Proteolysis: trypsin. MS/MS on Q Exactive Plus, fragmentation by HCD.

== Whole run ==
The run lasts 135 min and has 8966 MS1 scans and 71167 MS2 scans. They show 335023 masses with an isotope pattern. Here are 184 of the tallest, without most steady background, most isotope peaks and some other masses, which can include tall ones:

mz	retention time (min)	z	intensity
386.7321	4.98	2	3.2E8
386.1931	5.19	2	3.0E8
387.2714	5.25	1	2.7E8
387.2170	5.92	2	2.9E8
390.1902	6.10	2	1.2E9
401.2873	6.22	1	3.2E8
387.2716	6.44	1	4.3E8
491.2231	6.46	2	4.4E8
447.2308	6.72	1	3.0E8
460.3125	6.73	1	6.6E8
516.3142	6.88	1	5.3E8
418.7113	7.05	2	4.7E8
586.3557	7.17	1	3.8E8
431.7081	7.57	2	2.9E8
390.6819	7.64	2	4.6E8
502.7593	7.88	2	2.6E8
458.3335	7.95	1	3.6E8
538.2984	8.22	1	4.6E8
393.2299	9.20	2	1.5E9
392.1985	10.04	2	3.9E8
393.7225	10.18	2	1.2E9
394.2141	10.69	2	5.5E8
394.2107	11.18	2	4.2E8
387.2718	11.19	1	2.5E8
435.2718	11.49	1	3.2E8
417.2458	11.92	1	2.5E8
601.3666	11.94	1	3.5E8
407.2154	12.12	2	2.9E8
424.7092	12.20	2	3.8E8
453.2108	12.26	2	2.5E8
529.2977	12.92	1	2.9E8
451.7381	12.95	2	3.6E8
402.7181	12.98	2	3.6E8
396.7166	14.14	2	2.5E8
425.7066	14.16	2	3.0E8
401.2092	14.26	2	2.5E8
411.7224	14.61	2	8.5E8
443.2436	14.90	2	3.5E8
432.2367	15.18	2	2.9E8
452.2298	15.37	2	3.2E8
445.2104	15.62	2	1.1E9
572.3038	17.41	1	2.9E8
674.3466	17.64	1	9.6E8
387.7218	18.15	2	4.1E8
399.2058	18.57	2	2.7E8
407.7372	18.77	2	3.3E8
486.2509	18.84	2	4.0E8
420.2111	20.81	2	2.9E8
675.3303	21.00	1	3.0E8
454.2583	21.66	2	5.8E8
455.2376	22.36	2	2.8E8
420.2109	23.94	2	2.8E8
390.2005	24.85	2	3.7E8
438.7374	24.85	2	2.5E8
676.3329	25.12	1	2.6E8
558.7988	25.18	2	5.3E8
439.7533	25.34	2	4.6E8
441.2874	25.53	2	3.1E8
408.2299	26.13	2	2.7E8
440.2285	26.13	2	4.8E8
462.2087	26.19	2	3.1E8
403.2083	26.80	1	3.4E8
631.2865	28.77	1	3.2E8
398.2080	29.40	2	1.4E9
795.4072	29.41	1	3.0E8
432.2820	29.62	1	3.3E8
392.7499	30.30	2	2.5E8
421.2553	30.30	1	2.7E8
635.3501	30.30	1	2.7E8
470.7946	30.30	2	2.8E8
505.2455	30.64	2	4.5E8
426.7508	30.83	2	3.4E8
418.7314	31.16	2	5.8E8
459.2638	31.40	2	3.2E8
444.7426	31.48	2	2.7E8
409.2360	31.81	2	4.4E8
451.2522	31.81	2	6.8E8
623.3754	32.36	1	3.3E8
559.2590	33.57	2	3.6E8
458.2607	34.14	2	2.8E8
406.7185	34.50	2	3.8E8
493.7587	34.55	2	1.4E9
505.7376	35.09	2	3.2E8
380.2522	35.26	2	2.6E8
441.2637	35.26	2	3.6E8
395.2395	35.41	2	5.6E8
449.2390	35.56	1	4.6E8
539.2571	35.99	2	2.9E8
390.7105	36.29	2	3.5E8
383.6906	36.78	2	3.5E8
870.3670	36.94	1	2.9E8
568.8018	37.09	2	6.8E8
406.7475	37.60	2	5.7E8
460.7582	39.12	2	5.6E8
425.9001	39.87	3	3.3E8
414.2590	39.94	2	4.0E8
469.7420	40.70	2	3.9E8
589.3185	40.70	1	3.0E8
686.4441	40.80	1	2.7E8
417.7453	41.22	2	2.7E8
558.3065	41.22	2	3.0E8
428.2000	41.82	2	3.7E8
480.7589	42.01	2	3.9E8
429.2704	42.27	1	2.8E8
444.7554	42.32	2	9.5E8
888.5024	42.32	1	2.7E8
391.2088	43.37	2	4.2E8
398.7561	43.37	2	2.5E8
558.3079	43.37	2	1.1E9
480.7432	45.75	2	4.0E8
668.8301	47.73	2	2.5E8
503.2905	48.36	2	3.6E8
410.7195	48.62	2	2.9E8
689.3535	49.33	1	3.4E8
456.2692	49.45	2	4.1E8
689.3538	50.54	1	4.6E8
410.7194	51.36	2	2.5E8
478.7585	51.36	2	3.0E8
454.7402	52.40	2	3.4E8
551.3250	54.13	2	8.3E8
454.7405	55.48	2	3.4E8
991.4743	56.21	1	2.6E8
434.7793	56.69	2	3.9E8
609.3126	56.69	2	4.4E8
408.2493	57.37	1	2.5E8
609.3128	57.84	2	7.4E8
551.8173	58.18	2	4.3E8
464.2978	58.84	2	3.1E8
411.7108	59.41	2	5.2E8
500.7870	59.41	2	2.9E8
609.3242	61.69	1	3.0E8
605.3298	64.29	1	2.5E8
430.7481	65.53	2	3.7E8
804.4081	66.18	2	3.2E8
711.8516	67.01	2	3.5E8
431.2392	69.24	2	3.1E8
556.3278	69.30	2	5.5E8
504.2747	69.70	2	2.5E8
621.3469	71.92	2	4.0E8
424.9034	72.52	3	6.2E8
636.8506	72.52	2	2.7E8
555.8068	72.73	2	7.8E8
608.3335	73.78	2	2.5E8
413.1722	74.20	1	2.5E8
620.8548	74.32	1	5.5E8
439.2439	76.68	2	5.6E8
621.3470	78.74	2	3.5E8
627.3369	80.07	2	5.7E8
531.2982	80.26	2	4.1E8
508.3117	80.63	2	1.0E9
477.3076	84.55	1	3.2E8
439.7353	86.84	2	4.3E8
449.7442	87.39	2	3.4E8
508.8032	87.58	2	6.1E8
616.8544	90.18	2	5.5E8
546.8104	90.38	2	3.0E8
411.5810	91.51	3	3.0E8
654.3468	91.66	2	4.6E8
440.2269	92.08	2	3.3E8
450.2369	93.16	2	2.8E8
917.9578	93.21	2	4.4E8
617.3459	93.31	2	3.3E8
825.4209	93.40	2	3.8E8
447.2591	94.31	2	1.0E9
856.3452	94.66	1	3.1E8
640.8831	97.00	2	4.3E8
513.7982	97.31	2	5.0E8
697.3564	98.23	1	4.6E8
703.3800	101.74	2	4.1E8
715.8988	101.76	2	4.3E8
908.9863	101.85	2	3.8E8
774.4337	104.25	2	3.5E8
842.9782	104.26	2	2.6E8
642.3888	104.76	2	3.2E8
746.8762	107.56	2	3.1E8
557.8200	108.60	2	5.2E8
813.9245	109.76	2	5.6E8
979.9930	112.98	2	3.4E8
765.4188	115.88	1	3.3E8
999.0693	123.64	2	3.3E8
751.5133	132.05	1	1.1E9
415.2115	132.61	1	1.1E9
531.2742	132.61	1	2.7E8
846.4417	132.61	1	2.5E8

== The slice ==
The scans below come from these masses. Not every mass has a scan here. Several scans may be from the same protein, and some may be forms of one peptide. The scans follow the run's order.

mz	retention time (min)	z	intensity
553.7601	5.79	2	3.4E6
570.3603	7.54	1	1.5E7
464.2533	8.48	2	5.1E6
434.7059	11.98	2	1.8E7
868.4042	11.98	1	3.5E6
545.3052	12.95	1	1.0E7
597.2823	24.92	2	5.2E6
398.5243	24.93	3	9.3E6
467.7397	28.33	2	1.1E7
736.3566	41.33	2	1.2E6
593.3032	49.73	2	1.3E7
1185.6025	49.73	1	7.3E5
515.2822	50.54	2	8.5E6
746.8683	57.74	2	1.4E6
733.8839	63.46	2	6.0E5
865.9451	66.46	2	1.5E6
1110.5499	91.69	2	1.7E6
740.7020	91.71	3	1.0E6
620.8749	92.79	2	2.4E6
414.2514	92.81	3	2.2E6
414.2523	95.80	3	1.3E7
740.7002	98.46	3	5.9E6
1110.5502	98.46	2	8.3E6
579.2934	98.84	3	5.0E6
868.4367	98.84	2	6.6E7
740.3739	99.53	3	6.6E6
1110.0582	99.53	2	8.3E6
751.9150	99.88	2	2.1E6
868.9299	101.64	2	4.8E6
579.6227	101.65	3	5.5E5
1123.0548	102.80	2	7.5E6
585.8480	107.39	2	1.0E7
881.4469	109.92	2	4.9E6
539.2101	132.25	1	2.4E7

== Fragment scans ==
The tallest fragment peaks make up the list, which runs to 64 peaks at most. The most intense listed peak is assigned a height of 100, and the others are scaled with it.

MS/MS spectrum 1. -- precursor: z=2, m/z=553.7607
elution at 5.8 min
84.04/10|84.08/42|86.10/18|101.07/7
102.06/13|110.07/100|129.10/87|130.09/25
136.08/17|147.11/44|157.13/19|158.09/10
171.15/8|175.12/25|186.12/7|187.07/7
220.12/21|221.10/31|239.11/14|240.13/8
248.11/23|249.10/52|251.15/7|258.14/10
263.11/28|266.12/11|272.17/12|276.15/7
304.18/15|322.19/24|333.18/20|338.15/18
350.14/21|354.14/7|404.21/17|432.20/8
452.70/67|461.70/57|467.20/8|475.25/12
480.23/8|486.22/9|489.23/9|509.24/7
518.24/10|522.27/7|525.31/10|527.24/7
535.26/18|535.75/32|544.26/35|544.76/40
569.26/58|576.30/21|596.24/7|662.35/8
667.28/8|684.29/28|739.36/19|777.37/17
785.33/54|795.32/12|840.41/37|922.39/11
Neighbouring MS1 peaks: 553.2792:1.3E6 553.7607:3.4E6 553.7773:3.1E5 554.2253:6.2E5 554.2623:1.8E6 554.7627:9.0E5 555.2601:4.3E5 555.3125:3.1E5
Ion assignments:
  175.12 y1
  272.17 y2
  432.20 y3
  569.26 y4
  684.29 y5
  785.33 y6
  922.39 y7
  461.70 y7^2
  518.24 y8^2
  322.19 b3
  158.09 y1-17
  452.70 y7-18^2
  509.24 y8-18^2
  304.18 b3-18
  157.13 a2
  544.76 parent-18^2
  354.14 HTD internal
  86.10 imm. L/I
  110.07 imm. H
Proposed peptide: ALHTDHC(cam)PR
Probability: 99%

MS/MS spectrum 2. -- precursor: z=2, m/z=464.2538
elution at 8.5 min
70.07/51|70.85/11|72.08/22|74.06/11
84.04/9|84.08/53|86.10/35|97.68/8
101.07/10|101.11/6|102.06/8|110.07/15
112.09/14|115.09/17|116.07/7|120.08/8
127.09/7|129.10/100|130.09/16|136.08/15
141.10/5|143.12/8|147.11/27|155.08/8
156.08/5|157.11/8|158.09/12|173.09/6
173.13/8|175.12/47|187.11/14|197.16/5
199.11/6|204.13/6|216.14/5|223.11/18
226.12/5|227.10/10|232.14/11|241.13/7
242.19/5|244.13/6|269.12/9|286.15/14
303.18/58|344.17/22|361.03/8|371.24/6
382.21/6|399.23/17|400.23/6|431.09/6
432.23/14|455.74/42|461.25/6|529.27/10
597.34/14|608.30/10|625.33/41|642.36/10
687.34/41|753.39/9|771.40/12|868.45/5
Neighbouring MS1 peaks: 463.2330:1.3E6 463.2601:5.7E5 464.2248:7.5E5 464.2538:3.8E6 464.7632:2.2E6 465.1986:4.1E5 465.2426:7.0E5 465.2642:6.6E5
Ion assignments:
  175.12 y1
  303.18 y2
  771.40 y6
  625.33 b5
  753.39 b6
  157.11 y1-18
  158.09 y1-17
  286.15 y2-17
  608.30 b5-17
  597.34 a5
  455.74 parent-17^2
  70.07 imm. P
  84.04 imm. E-18
  86.10 imm. L/I
  101.07 imm. Q
  102.06 imm. E
  112.09 imm. R-17
Proposed peptide: RLPEEQR
Probability: 60%

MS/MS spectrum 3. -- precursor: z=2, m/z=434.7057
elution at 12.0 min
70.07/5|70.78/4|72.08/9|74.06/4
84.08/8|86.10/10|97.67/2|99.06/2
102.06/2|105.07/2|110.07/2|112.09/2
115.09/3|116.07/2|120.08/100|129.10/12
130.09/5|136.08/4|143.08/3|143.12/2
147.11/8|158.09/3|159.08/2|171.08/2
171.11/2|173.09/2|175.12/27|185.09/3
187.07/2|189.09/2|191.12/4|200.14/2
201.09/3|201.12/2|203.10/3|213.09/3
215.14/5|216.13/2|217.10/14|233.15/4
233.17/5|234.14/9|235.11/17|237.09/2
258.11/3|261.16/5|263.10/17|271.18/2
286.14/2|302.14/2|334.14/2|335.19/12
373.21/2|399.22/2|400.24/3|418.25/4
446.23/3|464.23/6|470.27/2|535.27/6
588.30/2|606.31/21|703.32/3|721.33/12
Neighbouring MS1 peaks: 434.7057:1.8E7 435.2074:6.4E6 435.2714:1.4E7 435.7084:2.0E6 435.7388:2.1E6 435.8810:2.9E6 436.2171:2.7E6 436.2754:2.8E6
Ion assignments:
  147.11 y1
  234.14 y2
  335.19 y3
  464.23 y4
  535.27 y5
  606.31 y6
  721.33 y7
  263.10 b2
  334.14 b3
  129.10 y1-18
  130.09 y1-17
  216.13 y2-18
  446.23 y4-18
  588.30 y6-18
  703.32 y7-18
  235.11 a2
  115.09 AA-28 internal
  143.08 AA internal
  159.08 N(deam)A-28 internal
  171.08 TS-18 internal
  173.09 AE-28 internal
  187.07 N(deam)A internal
  189.09 TS internal
  201.09 AE internal
  258.11 N(deam)AA internal
  302.14 AET internal
  74.06 imm. T
  84.08 imm. K-17
  102.06 imm. E
  120.08 imm. F
Proposed peptide: FN(deam)AAETSK
Probability: 99%

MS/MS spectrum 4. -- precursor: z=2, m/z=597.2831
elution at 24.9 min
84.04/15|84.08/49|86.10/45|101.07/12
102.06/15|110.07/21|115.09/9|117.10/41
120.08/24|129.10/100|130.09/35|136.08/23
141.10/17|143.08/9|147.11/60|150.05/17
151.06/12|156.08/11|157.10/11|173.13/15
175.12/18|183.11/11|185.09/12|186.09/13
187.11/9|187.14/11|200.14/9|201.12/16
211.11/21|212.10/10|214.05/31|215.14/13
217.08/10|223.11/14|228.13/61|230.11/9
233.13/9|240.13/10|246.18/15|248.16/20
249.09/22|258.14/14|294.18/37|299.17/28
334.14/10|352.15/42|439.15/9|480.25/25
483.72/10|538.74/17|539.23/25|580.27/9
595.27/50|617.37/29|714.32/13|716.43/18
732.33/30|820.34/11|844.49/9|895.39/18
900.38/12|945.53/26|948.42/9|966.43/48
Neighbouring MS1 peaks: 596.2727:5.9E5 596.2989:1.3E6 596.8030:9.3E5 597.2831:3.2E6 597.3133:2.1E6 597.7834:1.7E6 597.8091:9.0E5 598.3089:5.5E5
Ion assignments:
  147.11 y1
  294.18 y2
  480.25 y4
  595.27 y5
  732.33 y6
  895.39 y7
  966.43 y8
  483.72 y8^2
  228.13 b2
  299.17 b3
  714.32 b6
  900.38 b8
  129.10 y1-18
  130.09 y1-17
  948.42 y8-18
  211.11 b2-17
  200.14 a2
  186.09 NA internal
  334.14 GEF internal
  439.15 HN(deam)GE internal
  84.04 imm. E-18
  84.08 imm. K-17
  86.10 imm. L/I
  102.06 imm. E
  110.07 imm. H
  120.08 imm. F
  136.08 imm. Y
Proposed peptide: LNAYHN(deam)GEFK
Probability: 99%

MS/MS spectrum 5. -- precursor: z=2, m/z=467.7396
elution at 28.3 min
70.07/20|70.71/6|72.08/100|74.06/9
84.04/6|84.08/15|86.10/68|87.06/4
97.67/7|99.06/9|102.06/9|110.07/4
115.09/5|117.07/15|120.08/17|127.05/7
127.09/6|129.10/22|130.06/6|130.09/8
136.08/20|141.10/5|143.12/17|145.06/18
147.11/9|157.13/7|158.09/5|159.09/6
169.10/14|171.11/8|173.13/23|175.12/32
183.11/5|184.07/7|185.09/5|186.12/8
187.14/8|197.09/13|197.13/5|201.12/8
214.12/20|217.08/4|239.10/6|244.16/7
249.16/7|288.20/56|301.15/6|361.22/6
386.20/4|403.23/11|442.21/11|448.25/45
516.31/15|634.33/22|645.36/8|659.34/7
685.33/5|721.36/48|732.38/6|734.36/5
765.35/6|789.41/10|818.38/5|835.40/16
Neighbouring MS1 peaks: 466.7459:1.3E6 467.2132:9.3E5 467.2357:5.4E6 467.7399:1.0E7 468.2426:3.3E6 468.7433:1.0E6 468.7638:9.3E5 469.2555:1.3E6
Ion assignments:
  175.12 y1
  361.22 y3
  448.25 y4
  634.33 y5
  721.36 y6
  835.40 y7
  214.12 b2
  301.15 b3
  158.09 y1-17
  818.38 y7-17
  197.09 b2-17
  186.12 a2
  72.08 imm. V
  87.06 imm. N
  159.09 imm. W
Proposed peptide: VNSWSSVR
Probability: 99%

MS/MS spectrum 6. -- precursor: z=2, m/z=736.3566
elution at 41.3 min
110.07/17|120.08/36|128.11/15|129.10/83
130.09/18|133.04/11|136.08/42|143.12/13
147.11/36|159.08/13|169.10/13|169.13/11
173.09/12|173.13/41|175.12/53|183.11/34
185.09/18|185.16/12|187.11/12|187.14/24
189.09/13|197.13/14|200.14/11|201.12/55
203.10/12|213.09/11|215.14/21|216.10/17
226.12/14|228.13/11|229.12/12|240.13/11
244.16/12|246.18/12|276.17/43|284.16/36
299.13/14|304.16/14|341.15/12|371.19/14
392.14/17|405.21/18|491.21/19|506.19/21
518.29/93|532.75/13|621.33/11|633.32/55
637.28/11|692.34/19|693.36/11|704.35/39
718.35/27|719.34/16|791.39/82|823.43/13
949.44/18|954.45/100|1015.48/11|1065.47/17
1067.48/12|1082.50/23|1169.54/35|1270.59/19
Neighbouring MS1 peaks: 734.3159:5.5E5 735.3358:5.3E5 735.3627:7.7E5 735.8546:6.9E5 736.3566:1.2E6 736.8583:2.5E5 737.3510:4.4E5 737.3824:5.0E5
Ion assignments:
  175.12 y1
  276.17 y2
  405.21 y3
  518.29 y4
  633.32 y5
  704.35 y6
  791.39 y7
  954.45 y8
  1082.50 y9
  1169.54 y10
  1270.59 y11
  201.12 b2
  1065.47 y9-17
  532.75 y9-18^2
  183.11 b2-18
  284.16 b3-18
  371.19 b4-18
  173.13 a2
  159.08 SA internal
  185.09 TT-18 internal
  189.09 TS internal
  203.10 TT internal
  216.10 SQ internal
  229.12 DL internal
  136.08 imm. Y
Proposed peptide: VTTSQYSADLETR as its M+1 isotope
Probability: 99%

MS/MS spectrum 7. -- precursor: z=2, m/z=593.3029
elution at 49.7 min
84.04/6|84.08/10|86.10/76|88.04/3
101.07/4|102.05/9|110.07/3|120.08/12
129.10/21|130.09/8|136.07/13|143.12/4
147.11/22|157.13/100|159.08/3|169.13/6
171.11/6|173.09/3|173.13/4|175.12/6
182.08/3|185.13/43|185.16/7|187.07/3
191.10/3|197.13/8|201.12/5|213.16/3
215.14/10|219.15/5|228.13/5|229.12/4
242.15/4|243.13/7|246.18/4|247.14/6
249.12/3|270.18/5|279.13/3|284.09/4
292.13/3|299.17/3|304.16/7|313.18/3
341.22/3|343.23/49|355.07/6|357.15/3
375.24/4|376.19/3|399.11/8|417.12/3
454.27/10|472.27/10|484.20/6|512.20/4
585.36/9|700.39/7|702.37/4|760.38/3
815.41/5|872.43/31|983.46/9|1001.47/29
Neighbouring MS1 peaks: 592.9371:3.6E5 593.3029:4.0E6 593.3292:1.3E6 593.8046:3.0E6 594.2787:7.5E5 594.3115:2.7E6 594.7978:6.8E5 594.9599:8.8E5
Ion assignments:
  147.11 y1
  246.18 y2
  343.23 y3
  472.27 y4
  585.36 y5
  700.39 y6
  815.41 y7
  872.43 y8
  1001.47 y9
  185.13 b2
  129.10 y1-18
  130.09 y1-17
  454.27 y4-18
  983.46 y9-18
  157.13 a2
  159.08 EG-28 internal
  169.13 PV-28 internal
  187.07 EG internal
  197.13 PV internal
  201.12 DI-28 internal
  215.14 LE-28 internal
  229.12 DI internal
  243.13 LE internal
  417.12 EGDD internal
  84.04 imm. E-18
  84.08 imm. K-17
  86.10 imm. L/I
  88.04 imm. D
  102.05 imm. E
Proposed peptide: ALEGDDIEPVK
Probability: 99%

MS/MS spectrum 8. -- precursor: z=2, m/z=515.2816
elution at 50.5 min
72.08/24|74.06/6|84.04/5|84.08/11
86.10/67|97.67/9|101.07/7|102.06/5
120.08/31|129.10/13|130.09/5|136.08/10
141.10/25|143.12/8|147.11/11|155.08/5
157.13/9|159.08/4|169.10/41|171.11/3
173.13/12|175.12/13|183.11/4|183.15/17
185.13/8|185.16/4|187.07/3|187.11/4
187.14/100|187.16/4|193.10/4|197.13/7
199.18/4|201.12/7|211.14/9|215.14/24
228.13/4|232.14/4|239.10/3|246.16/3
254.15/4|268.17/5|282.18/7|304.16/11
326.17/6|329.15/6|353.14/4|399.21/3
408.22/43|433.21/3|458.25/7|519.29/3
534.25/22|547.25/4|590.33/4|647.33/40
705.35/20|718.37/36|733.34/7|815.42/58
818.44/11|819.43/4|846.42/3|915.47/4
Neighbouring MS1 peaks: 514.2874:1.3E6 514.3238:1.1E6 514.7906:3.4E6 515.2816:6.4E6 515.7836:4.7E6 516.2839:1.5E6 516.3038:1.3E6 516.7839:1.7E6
Ion assignments:
  175.12 y1
  304.16 y2
  534.25 y4
  647.33 y5
  718.37 y6
  815.42 y7
  408.22 y7^2
  215.14 b2
  399.21 y7-18^2
  197.13 b2-18
  74.06 a1
  187.14 a2
  141.10 PA-28 internal
  157.13 AL-28 internal
  169.10 PA internal
  183.15 LP-28 internal
  185.13 AL internal
  211.14 LP internal
  282.18 LPA internal
  84.04 imm. E-18
  86.10 imm. L/I
  102.06 imm. E
Proposed peptide: TLPALTEER
Probability: 99%

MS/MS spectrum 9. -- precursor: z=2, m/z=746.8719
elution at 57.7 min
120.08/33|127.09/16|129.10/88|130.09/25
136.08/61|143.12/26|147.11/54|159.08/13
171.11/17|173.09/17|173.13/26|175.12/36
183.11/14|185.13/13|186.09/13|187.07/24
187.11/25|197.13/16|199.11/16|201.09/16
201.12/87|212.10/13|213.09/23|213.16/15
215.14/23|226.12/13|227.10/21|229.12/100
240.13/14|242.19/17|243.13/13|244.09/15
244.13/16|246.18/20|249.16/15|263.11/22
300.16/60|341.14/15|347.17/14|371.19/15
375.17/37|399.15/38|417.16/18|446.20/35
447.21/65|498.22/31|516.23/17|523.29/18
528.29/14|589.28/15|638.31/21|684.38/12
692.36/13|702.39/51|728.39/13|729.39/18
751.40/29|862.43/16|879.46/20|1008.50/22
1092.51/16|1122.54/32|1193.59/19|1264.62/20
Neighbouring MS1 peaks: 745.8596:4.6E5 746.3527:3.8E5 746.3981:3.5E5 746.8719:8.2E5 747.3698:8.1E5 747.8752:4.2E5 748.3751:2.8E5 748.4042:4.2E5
Ion assignments:
  147.11 y1
  246.18 y2
  638.31 y5
  751.40 y6
  879.46 y7
  1008.50 y8
  1122.54 y9
  1264.62 y11
  229.12 b2
  300.16 b3
  371.19 b4
  129.10 y1-18
  130.09 y1-17
  862.43 y7-17
  201.12 a2
  136.08 imm. Y
Proposed peptide: VEAANEQLDNYVK
Probability: 99%

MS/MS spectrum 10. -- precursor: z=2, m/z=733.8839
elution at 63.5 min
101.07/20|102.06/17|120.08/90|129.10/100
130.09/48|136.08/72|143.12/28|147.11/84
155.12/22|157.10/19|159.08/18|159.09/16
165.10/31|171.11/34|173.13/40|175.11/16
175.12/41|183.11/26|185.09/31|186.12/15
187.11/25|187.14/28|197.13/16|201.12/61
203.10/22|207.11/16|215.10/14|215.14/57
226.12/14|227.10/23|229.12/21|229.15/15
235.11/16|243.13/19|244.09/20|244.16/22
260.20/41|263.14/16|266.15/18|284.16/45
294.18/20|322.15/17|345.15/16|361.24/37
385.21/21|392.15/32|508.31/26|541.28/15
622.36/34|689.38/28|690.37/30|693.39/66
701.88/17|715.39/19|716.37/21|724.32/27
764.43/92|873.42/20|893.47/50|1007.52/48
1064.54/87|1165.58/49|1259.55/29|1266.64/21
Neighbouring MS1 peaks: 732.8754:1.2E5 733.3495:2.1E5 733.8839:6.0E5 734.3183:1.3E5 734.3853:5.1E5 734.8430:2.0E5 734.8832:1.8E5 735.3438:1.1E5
Ion assignments:
  147.11 y1
  260.20 y2
  361.24 y3
  508.31 y4
  622.36 y5
  693.39 y6
  764.43 y7
  893.47 y8
  1007.52 y9
  1064.54 y10
  1165.58 y11
  1266.64 y12
  201.12 b2
  129.10 y1-18
  130.09 y1-17
  183.11 b2-18
  284.16 b3-18
  385.21 b4-18
  173.13 a2
  159.08 TG internal
  175.11 TT-28 internal
  185.09 TT-18 internal
  187.14 TI-28 internal
  197.13 TI-18 internal
  203.10 TT internal
  215.14 TI internal
  244.09 NE internal
  102.06 imm. E
  120.08 imm. F
Proposed peptide: LSTTGNEAANFTIK
Probability: 90%

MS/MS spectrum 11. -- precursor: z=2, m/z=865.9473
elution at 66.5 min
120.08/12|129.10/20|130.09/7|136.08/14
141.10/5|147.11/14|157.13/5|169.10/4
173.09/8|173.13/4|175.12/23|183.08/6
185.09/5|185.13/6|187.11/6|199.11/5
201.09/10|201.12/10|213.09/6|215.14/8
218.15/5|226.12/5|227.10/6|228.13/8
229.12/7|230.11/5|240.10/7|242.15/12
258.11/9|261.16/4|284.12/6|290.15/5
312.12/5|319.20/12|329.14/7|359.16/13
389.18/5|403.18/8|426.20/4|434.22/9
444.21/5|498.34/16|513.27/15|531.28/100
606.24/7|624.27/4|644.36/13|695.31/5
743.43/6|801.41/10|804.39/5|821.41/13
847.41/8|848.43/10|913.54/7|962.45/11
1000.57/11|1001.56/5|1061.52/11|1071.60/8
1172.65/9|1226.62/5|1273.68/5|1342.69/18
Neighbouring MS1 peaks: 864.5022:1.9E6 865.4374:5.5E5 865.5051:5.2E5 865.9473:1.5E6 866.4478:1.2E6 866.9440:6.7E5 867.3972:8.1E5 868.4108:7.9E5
Ion assignments:
  147.11 y1
  218.15 y2
  319.20 y3
  434.22 y4
  531.28 y5
  644.36 y6
  743.43 y7
  913.54 y9
  1000.57 y10
  1071.60 y11
  1172.65 y12
  1273.68 y13
  801.41 y16^2
  201.09 b2
  129.10 y1-18
  130.09 y1-17
  201.12 y2-17
  513.27 y5-18
  183.08 b2-18
  312.12 b3-18
  173.09 a2
  185.09 PD-28 internal
  213.09 PD internal
  230.11 QT internal
  240.10 EQ-18 internal
  258.11 EQ internal
  329.14 AEQ internal
Proposed peptide: EAEQTTASGLVIPDTAK
Probability: 99%

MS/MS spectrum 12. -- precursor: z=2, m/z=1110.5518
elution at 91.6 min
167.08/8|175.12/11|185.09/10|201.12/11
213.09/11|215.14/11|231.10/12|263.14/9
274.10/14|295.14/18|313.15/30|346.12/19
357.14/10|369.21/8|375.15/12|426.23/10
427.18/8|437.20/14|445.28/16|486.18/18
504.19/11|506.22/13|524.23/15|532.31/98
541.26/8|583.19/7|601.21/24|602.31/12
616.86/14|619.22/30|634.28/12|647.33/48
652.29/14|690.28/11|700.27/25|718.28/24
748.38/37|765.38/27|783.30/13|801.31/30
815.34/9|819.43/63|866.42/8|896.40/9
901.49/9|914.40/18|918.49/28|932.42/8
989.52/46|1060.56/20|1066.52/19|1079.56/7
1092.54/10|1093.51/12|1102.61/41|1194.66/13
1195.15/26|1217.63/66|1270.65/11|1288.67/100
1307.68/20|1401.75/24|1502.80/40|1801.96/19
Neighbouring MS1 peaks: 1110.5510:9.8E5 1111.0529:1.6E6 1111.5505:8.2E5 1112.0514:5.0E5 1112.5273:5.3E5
Ion assignments:
  445.28 y4
  532.31 y5
  647.33 y6
  748.38 y7
  918.49 y9
  989.52 y10
  1102.61 y11
  1217.63 y12
  1288.67 y13
  1401.75 y14
  1502.80 y15
  274.10 b3
  375.15 b4
  504.19 b5
  619.22 b6
  718.28 b7
  932.42 b9
  1270.65 y13-18
  357.14 b4-18
  486.18 b5-18
  601.21 b6-18
  700.27 b7-18
  914.40 b9-18
  201.12 VT internal
  213.09 ET-18 internal
  215.14 TI internal
  231.10 ET internal
  346.12 TED internal
Proposed peptide: SGETEDVTIADLAVATN(deam)SGQIK
Probability: 99%

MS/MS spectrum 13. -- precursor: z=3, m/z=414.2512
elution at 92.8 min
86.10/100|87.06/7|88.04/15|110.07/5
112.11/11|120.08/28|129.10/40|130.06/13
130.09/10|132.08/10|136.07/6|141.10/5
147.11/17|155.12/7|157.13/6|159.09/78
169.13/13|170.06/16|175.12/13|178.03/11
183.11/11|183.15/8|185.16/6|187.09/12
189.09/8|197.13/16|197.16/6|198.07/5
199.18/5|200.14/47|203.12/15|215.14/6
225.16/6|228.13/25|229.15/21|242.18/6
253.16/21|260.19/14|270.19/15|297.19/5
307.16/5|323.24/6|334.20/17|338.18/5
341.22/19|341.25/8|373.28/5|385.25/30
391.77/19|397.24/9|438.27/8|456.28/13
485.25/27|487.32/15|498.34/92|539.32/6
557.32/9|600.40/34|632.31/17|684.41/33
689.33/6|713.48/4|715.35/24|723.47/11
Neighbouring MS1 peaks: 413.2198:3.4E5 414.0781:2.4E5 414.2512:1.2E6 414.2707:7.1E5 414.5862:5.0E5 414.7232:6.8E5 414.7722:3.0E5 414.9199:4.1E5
Ion assignments:
  229.15 y2
  385.25 y3
  498.34 y4
  684.41 y5
  242.18 b2
  341.25 b3
  456.28 b4
  557.32 b5
  334.20 y5-17^2
  225.16 b2-17
  323.24 b3-18
  438.27 b4-18
  539.32 b5-18
  86.10 imm. L/I
  88.04 imm. D
  159.09 imm. W
Proposed peptide: KLVDTWLRPL
Probability: 99%

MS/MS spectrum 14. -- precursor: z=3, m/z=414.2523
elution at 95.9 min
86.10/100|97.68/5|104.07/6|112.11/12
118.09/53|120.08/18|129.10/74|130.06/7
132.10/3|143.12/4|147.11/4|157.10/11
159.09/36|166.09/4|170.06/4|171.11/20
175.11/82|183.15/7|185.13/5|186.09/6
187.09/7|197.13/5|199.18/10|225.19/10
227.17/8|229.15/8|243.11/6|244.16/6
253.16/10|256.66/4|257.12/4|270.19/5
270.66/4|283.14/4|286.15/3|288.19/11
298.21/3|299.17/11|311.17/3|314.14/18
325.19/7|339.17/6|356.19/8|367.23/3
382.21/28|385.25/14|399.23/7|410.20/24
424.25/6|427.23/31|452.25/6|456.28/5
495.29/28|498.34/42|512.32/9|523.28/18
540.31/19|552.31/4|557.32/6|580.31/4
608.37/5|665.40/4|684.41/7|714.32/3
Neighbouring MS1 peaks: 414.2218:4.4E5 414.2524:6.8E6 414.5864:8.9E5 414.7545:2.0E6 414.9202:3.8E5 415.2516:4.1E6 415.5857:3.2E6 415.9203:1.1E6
The same precursor as scan 13, but 3 min later. Shared peaks include that scan's b4, b5, y2, y3, y4 and y5.
Ion assignments:
  132.10 y1
  229.15 y2
  385.25 y3
  498.34 y4
  684.41 y5
  456.28 b4
  557.32 b5
  86.10 imm. L/I
  159.09 imm. W
Proposed peptide: KLVDTWLRPL
Probability: 90%

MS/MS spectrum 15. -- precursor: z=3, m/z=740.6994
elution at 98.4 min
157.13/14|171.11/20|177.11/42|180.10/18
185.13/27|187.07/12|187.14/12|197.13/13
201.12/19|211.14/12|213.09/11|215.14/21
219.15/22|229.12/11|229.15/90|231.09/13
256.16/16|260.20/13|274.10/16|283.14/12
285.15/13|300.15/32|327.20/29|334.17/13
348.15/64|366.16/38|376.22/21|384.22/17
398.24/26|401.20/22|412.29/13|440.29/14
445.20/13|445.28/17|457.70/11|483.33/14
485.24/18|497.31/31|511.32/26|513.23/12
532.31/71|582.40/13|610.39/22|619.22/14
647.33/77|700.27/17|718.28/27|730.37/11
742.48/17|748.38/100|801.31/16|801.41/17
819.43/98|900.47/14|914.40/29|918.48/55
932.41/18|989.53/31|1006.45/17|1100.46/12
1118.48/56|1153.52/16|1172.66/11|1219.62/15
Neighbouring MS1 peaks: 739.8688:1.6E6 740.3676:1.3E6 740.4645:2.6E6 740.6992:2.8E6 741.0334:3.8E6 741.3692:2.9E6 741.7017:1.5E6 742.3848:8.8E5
Same neutral mass as scan 12, at another charge, but 7 min later. Recurring here: that scan's b7, b9, y4, y5, y6, y7, y9 and y10.
Ion assignments:
  260.20 y2
  445.28 y4
  532.31 y5
  647.33 y6
  748.38 y7
  918.48 y9
  989.53 y10
  274.10 b3
  619.22 b6
  718.28 b7
  932.41 b9
  1118.48 b11
  730.37 y7-18
  401.20 y8-18^2
  900.47 y9-18
  700.27 b7-18
  801.31 b8-18
  914.40 b9-18
  1100.46 b11-18
  157.13 IA-28 internal
  171.11 AV internal
  185.13 IA internal
  187.07 GE internal
  187.14 TI-28 internal
  197.13 TI-18 internal
  201.12 VT internal
  213.09 ET-18 internal
  215.14 TI internal
  229.12 DL internal
  231.09 ET internal
  300.15 IAD internal
Proposed peptide: SGETEDVTIADLAVATN(deam)SGQIK
Probability: 99%

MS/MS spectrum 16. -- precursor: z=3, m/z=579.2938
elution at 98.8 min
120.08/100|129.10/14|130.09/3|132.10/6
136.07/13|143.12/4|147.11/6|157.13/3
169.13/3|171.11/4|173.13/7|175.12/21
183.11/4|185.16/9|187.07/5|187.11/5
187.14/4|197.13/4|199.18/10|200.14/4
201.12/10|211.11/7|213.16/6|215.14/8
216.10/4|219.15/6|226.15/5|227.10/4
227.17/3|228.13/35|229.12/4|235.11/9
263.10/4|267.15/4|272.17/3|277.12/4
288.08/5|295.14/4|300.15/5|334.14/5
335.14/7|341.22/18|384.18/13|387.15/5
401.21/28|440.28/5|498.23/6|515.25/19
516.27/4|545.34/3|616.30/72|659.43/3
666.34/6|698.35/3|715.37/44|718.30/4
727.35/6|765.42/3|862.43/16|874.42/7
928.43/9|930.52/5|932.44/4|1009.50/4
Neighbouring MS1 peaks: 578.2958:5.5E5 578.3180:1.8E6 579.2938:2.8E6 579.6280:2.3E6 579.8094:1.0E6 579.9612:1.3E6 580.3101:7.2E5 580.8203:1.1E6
Ion assignments:
  175.12 y1
  401.21 y3
  515.25 y4
  616.30 y5
  715.37 y6
  862.43 y7
  1009.50 y8
  228.13 b2
  341.22 b3
  440.28 b4
  727.35 b7
  874.42 b8
  384.18 y3-17
  498.23 y4-17
  698.35 y6-17
  211.11 b2-17
  200.14 a2
  173.13 VT-28 internal
  183.11 VT-18 internal
  185.16 IV-28 internal
  201.12 VT internal
  213.16 IV internal
  216.10 TN internal
  227.10 PE internal
  235.11 DF-28 internal
  263.10 DF internal
  267.15 FF-28 internal
  288.08 GDD internal
  295.14 FF internal
  387.15 VGDD internal
  120.08 imm. F
Proposed peptide: VQIVGDDFFVTNPER
Probability: 99%

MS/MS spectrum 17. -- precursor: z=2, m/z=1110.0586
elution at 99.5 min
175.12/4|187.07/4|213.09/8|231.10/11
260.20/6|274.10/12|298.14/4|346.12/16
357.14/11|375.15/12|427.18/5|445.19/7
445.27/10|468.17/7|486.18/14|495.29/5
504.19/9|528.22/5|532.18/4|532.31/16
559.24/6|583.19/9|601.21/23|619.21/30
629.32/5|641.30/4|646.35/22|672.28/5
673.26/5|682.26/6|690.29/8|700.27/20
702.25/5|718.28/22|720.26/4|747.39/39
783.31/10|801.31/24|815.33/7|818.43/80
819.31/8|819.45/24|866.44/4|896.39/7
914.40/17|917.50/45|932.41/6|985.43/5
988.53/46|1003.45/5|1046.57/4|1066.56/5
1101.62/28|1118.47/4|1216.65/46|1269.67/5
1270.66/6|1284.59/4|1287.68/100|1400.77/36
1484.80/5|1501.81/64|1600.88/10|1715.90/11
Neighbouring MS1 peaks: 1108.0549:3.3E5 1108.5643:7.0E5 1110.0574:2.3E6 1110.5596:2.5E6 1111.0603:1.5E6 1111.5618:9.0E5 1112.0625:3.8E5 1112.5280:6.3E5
Against scan 15, this peptide measures about 0.97 Da lighter. The peaks in common include that scan's b3, b6, b7, b9, b11, y2, y4 and y5. Moved by the same mass: scan 15's y6 to 646.35, y7 to 747.39, y9 to 917.50, y10 to 988.53.
Ion assignments:
  260.20 y2
  445.27 y4
  532.31 y5
  646.35 y6
  747.39 y7
  818.43 y8
  917.50 y9
  988.53 y10
  1101.62 y11
  1216.65 y12
  1287.68 y13
  1400.77 y14
  1501.81 y15
  1600.88 y16
  1715.90 y17
  274.10 b3
  375.15 b4
  504.19 b5
  619.21 b6
  718.28 b7
  932.41 b9
  1003.45 b10
  1118.47 b11
  629.32 y6-17
  1269.67 y13-18
  1270.66 y13-17
  357.14 b4-18
  486.18 b5-18
  601.21 b6-18
  700.27 b7-18
  914.40 b9-18
  985.43 b10-18
  1284.59 b13-18
  690.29 a7
  187.07 GE internal
  213.09 ET-18 internal
  231.10 ET internal
  346.12 TED internal
  445.19 TEDV internal
Proposed peptide: SGETEDVTIADLAVATNSGQIK
Probability: 99%

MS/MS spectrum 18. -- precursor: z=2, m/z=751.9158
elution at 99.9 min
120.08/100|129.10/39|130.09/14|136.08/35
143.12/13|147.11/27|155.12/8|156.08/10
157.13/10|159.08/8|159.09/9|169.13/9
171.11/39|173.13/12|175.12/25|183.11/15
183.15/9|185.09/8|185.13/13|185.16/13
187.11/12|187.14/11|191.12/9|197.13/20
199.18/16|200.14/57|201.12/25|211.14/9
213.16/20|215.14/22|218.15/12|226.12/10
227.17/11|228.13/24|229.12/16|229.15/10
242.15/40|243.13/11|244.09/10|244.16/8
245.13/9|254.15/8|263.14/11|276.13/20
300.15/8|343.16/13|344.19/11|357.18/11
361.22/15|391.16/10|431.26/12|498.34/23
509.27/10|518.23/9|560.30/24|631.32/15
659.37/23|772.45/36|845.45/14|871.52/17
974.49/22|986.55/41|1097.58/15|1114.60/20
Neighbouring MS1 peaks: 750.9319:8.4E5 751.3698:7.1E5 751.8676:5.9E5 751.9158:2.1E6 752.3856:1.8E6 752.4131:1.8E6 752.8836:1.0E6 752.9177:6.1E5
Ion assignments:
  147.11 y1
  218.15 y2
  431.26 y4
  560.30 y5
  659.37 y6
  772.45 y7
  871.52 y8
  986.55 y9
  1114.60 y10
  171.11 b2
  242.15 b3
  129.10 y1-18
  130.09 y1-17
  200.14 y2-18
  201.12 y2-17
  1097.58 y10-17
  143.12 a2
  276.13 GAF internal
  343.16 QDV internal
  391.16 FQD internal
  120.08 imm. F
Proposed peptide: LGAFQDVLVENVAK
Probability: 99%

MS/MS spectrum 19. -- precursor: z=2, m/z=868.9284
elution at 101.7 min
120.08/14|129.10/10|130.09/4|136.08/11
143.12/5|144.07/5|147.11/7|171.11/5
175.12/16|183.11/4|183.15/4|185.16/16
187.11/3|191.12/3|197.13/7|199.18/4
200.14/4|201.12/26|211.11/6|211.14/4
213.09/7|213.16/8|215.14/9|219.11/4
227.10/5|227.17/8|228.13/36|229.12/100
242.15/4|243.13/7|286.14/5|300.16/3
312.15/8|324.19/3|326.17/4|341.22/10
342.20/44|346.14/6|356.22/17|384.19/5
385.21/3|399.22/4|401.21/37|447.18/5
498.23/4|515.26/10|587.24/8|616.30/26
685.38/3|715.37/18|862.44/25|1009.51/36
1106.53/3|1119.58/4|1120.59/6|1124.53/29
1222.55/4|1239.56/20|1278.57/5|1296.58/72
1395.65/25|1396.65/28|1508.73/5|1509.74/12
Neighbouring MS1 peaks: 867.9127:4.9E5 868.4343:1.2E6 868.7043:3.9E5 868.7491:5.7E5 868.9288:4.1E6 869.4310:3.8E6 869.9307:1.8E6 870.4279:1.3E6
Against scan 16, the neutral mass is about 0.98 Da heavier. The peaks in common include scan 16's y1, y3, y4, y5, y6, y7 and y8. Shifted by that mass: that scan's b2 to 229.12, b3 to 342.20.
Ion assignments:
  175.12 y1
  401.21 y3
  515.26 y4
  616.30 y5
  715.37 y6
  862.44 y7
  1009.51 y8
  1124.53 y9
  1239.56 y10
  1296.58 y11
  1395.65 y12
  1508.73 y13
  229.12 b2
  342.20 b3
  384.19 y3-17
  498.23 y4-17
  1106.53 y9-18
  1278.57 y11-18
  211.11 b2-18
  324.19 b3-18
  201.12 a2
  185.16 IV-28 internal
  213.16 IV internal
  215.14 Q(deam)I-28 internal
  227.10 PE internal
  243.13 Q(deam)I internal
  399.22 Q(deam)IVG internal
  120.08 imm. F
  1396.65 y12 13C
Proposed peptide: VQ(deam)IVGDDFFVTNPER
Probability: 90%

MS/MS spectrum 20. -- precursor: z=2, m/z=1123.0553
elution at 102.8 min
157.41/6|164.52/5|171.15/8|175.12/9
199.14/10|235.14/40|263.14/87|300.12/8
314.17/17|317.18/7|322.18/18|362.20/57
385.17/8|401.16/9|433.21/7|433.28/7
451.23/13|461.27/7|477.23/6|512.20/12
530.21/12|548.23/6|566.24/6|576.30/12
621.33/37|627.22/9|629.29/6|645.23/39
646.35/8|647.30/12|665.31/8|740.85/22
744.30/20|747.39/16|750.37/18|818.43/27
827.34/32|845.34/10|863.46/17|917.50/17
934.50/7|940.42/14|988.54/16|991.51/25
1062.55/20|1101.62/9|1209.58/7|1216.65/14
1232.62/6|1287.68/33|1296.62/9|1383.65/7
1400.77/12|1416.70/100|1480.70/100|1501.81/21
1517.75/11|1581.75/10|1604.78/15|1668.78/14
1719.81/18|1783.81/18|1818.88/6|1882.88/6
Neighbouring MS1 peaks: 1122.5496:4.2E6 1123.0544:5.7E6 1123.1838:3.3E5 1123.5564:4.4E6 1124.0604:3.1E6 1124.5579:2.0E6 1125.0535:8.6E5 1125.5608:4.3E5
Against scan 17, this peptide measures about 25.99 Da heavier. The peaks in common include scan 17's y8, y9, y10, y11, y12, y13, y14 and y15.
Ion assignments:
  646.35 y6
  747.39 y7
  818.43 y8
  917.50 y9
  988.54 y10
  1101.62 y11
  1216.65 y12
  1287.68 y13
  1400.77 y14
  1501.81 y15
  300.12 b3
  401.16 b4
  530.21 b5
  645.23 b6
  744.30 b7
  845.34 b8
  512.20 b5-18
  627.22 b6-18
  827.34 b8-18
  940.42 b9-18
  1480.70 b15-18
  1581.75 b16-18
  1783.81 b18-17
Proposed peptide: (+26)-SGETEDVTIADLAVATNSGQIK
Probability: 80%

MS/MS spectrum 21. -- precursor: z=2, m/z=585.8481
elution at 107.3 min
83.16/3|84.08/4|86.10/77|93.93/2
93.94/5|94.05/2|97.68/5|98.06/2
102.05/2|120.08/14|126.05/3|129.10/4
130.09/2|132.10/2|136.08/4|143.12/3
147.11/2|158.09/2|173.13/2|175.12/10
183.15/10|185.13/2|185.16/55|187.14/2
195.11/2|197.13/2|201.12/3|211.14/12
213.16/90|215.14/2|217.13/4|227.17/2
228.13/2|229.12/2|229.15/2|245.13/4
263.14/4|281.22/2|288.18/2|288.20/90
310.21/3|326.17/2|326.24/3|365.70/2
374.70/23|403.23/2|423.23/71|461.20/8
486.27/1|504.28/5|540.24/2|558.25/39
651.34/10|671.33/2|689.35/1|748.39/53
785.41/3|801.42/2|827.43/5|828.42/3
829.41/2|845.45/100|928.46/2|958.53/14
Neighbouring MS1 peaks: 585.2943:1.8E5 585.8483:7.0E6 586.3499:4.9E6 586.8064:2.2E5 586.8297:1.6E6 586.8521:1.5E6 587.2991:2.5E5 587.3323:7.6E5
Ion assignments:
  175.12 y1
  288.20 y2
  403.23 y3
  504.28 y4
  651.34 y5
  326.17 y5^2
  748.39 y6
  374.70 y6^2
  845.45 y7
  423.23 y7^2
  958.53 y8
  213.16 b2
  326.24 b3
  158.09 y1-17
  486.27 y4-18
  365.70 y6-18^2
  827.43 y7-18
  828.42 y7-17
  185.16 a2
  183.15 IP-28 internal
  195.11 PP internal
  201.12 DI-28 internal
  211.14 IP internal
  217.13 PF-28 internal
  229.12 DI internal
  245.13 PF internal
  310.21 VIP internal
  461.20 PFTD internal
  558.25 PPFTD internal
  671.33 PPFTDI internal
  86.10 imm. L/I
  120.08 imm. F
Proposed peptide: LVIPPFTDIR
Probability: 99%

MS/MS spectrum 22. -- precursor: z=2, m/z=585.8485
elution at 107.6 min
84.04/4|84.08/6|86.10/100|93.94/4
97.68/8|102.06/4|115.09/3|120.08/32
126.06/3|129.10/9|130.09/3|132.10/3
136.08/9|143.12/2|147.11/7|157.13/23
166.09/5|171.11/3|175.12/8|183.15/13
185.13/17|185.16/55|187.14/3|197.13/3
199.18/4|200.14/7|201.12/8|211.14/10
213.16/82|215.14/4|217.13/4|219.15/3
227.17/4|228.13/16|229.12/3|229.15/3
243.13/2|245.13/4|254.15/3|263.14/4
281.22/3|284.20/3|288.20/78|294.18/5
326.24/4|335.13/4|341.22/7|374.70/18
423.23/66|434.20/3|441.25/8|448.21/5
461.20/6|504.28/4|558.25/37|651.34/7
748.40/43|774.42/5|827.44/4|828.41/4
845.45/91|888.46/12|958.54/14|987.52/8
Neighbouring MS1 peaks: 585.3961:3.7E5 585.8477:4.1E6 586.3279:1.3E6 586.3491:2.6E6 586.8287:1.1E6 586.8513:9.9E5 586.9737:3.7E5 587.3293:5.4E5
Same precursor as scan 21 and at about the same time. Shared peaks include that scan's y2, y4, y5, y6, y6^2, y7, y7^2 and y8.
Ion assignments:
  175.12 y1
  288.20 y2
  504.28 y4
  651.34 y5
  748.40 y6
  374.70 y6^2
  845.45 y7
  423.23 y7^2
  958.54 y8
  213.16 b2
  326.24 b3
  827.44 y7-18
  185.16 a2
  183.15 IP-28 internal
  201.12 DI-28 internal
  211.14 IP internal
  217.13 PF-28 internal
  229.12 DI internal
  245.13 PF internal
  461.20 PFTD internal
  558.25 PPFTD internal
  86.10 imm. L/I
  120.08 imm. F
Proposed peptide: LVIPPFTDIR
Probability: 99%

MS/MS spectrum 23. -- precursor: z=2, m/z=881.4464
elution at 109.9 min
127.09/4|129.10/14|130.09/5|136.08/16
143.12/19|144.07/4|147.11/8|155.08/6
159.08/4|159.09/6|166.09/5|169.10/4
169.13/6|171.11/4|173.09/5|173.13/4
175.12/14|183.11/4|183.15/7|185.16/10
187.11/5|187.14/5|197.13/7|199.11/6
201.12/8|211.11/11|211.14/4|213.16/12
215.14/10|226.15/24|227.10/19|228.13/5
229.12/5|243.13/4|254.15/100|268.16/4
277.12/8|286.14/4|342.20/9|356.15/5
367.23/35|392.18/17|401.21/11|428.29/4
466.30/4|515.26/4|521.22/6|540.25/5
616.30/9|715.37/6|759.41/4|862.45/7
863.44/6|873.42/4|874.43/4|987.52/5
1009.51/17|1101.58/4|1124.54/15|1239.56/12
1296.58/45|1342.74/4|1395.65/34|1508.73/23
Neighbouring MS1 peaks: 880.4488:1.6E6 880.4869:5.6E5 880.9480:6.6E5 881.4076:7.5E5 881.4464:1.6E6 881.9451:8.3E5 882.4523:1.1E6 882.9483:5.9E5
Compared with scan 16, the neutral mass is about 26.02 Da heavier. Shared peaks include that scan's y1, y3, y4, y5, y6, y7 and y8. Moved by the same mass: scan 16's b2 to 254.15, b3 to 367.23, b4 to 466.30.
Ion assignments:
  175.12 y1
  401.21 y3
  515.26 y4
  616.30 y5
  715.37 y6
  862.45 y7
  1009.51 y8
  1124.54 y9
  1239.56 y10
  1296.58 y11
  1395.65 y12
  1508.73 y13
  254.15 b2
  367.23 b3
  466.30 b4
  226.15 a2
  173.13 VT-28 internal
  183.11 VT-18 internal
  185.16 IV-28 internal
  199.11 PE-28 internal
  201.12 VT internal
  213.16 IV internal
  227.10 PE internal
Proposed peptide: (+26)-VQIVGDDFFVTNPER
Probability: 85%

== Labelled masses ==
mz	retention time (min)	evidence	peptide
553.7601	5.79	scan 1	ALHTDHC(cam)PR
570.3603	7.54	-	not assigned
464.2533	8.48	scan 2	RLPEEQR (uncertain)
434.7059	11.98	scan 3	FN(deam)AAETSK
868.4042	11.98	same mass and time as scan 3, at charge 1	FN(deam)AAETSK
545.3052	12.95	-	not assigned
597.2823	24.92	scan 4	LNAYHN(deam)GEFK
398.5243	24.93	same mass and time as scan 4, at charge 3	LNAYHN(deam)GEFK
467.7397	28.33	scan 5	VNSWSSVR
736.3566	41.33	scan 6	VTTSQYSADLETR as its M+1 isotope
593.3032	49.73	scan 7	ALEGDDIEPVK
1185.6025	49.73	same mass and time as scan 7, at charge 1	ALEGDDIEPVK
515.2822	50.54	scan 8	TLPALTEER
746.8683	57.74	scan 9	VEAANEQLDNYVK
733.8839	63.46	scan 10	LSTTGNEAANFTIK
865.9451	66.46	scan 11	EAEQTTASGLVIPDTAK
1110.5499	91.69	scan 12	SGETEDVTIADLAVATN(deam)SGQIK
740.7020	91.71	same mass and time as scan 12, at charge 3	SGETEDVTIADLAVATN(deam)SGQIK
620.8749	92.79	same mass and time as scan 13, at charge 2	KLVDTWLRPL
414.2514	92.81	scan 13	KLVDTWLRPL
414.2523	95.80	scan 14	KLVDTWLRPL
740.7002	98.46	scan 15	SGETEDVTIADLAVATN(deam)SGQIK
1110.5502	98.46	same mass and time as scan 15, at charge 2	SGETEDVTIADLAVATN(deam)SGQIK
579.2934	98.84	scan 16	VQIVGDDFFVTNPER
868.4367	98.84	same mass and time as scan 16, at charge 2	VQIVGDDFFVTNPER
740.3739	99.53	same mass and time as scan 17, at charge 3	SGETEDVTIADLAVATNSGQIK
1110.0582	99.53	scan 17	SGETEDVTIADLAVATNSGQIK
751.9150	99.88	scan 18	LGAFQDVLVENVAK
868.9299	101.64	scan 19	VQ(deam)IVGDDFFVTNPER
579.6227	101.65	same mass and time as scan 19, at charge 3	VQ(deam)IVGDDFFVTNPER
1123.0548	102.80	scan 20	(+26)-SGETEDVTIADLAVATNSGQIK (uncertain)
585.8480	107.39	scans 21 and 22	LVIPPFTDIR
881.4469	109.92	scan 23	(+26)-VQIVGDDFFVTNPER
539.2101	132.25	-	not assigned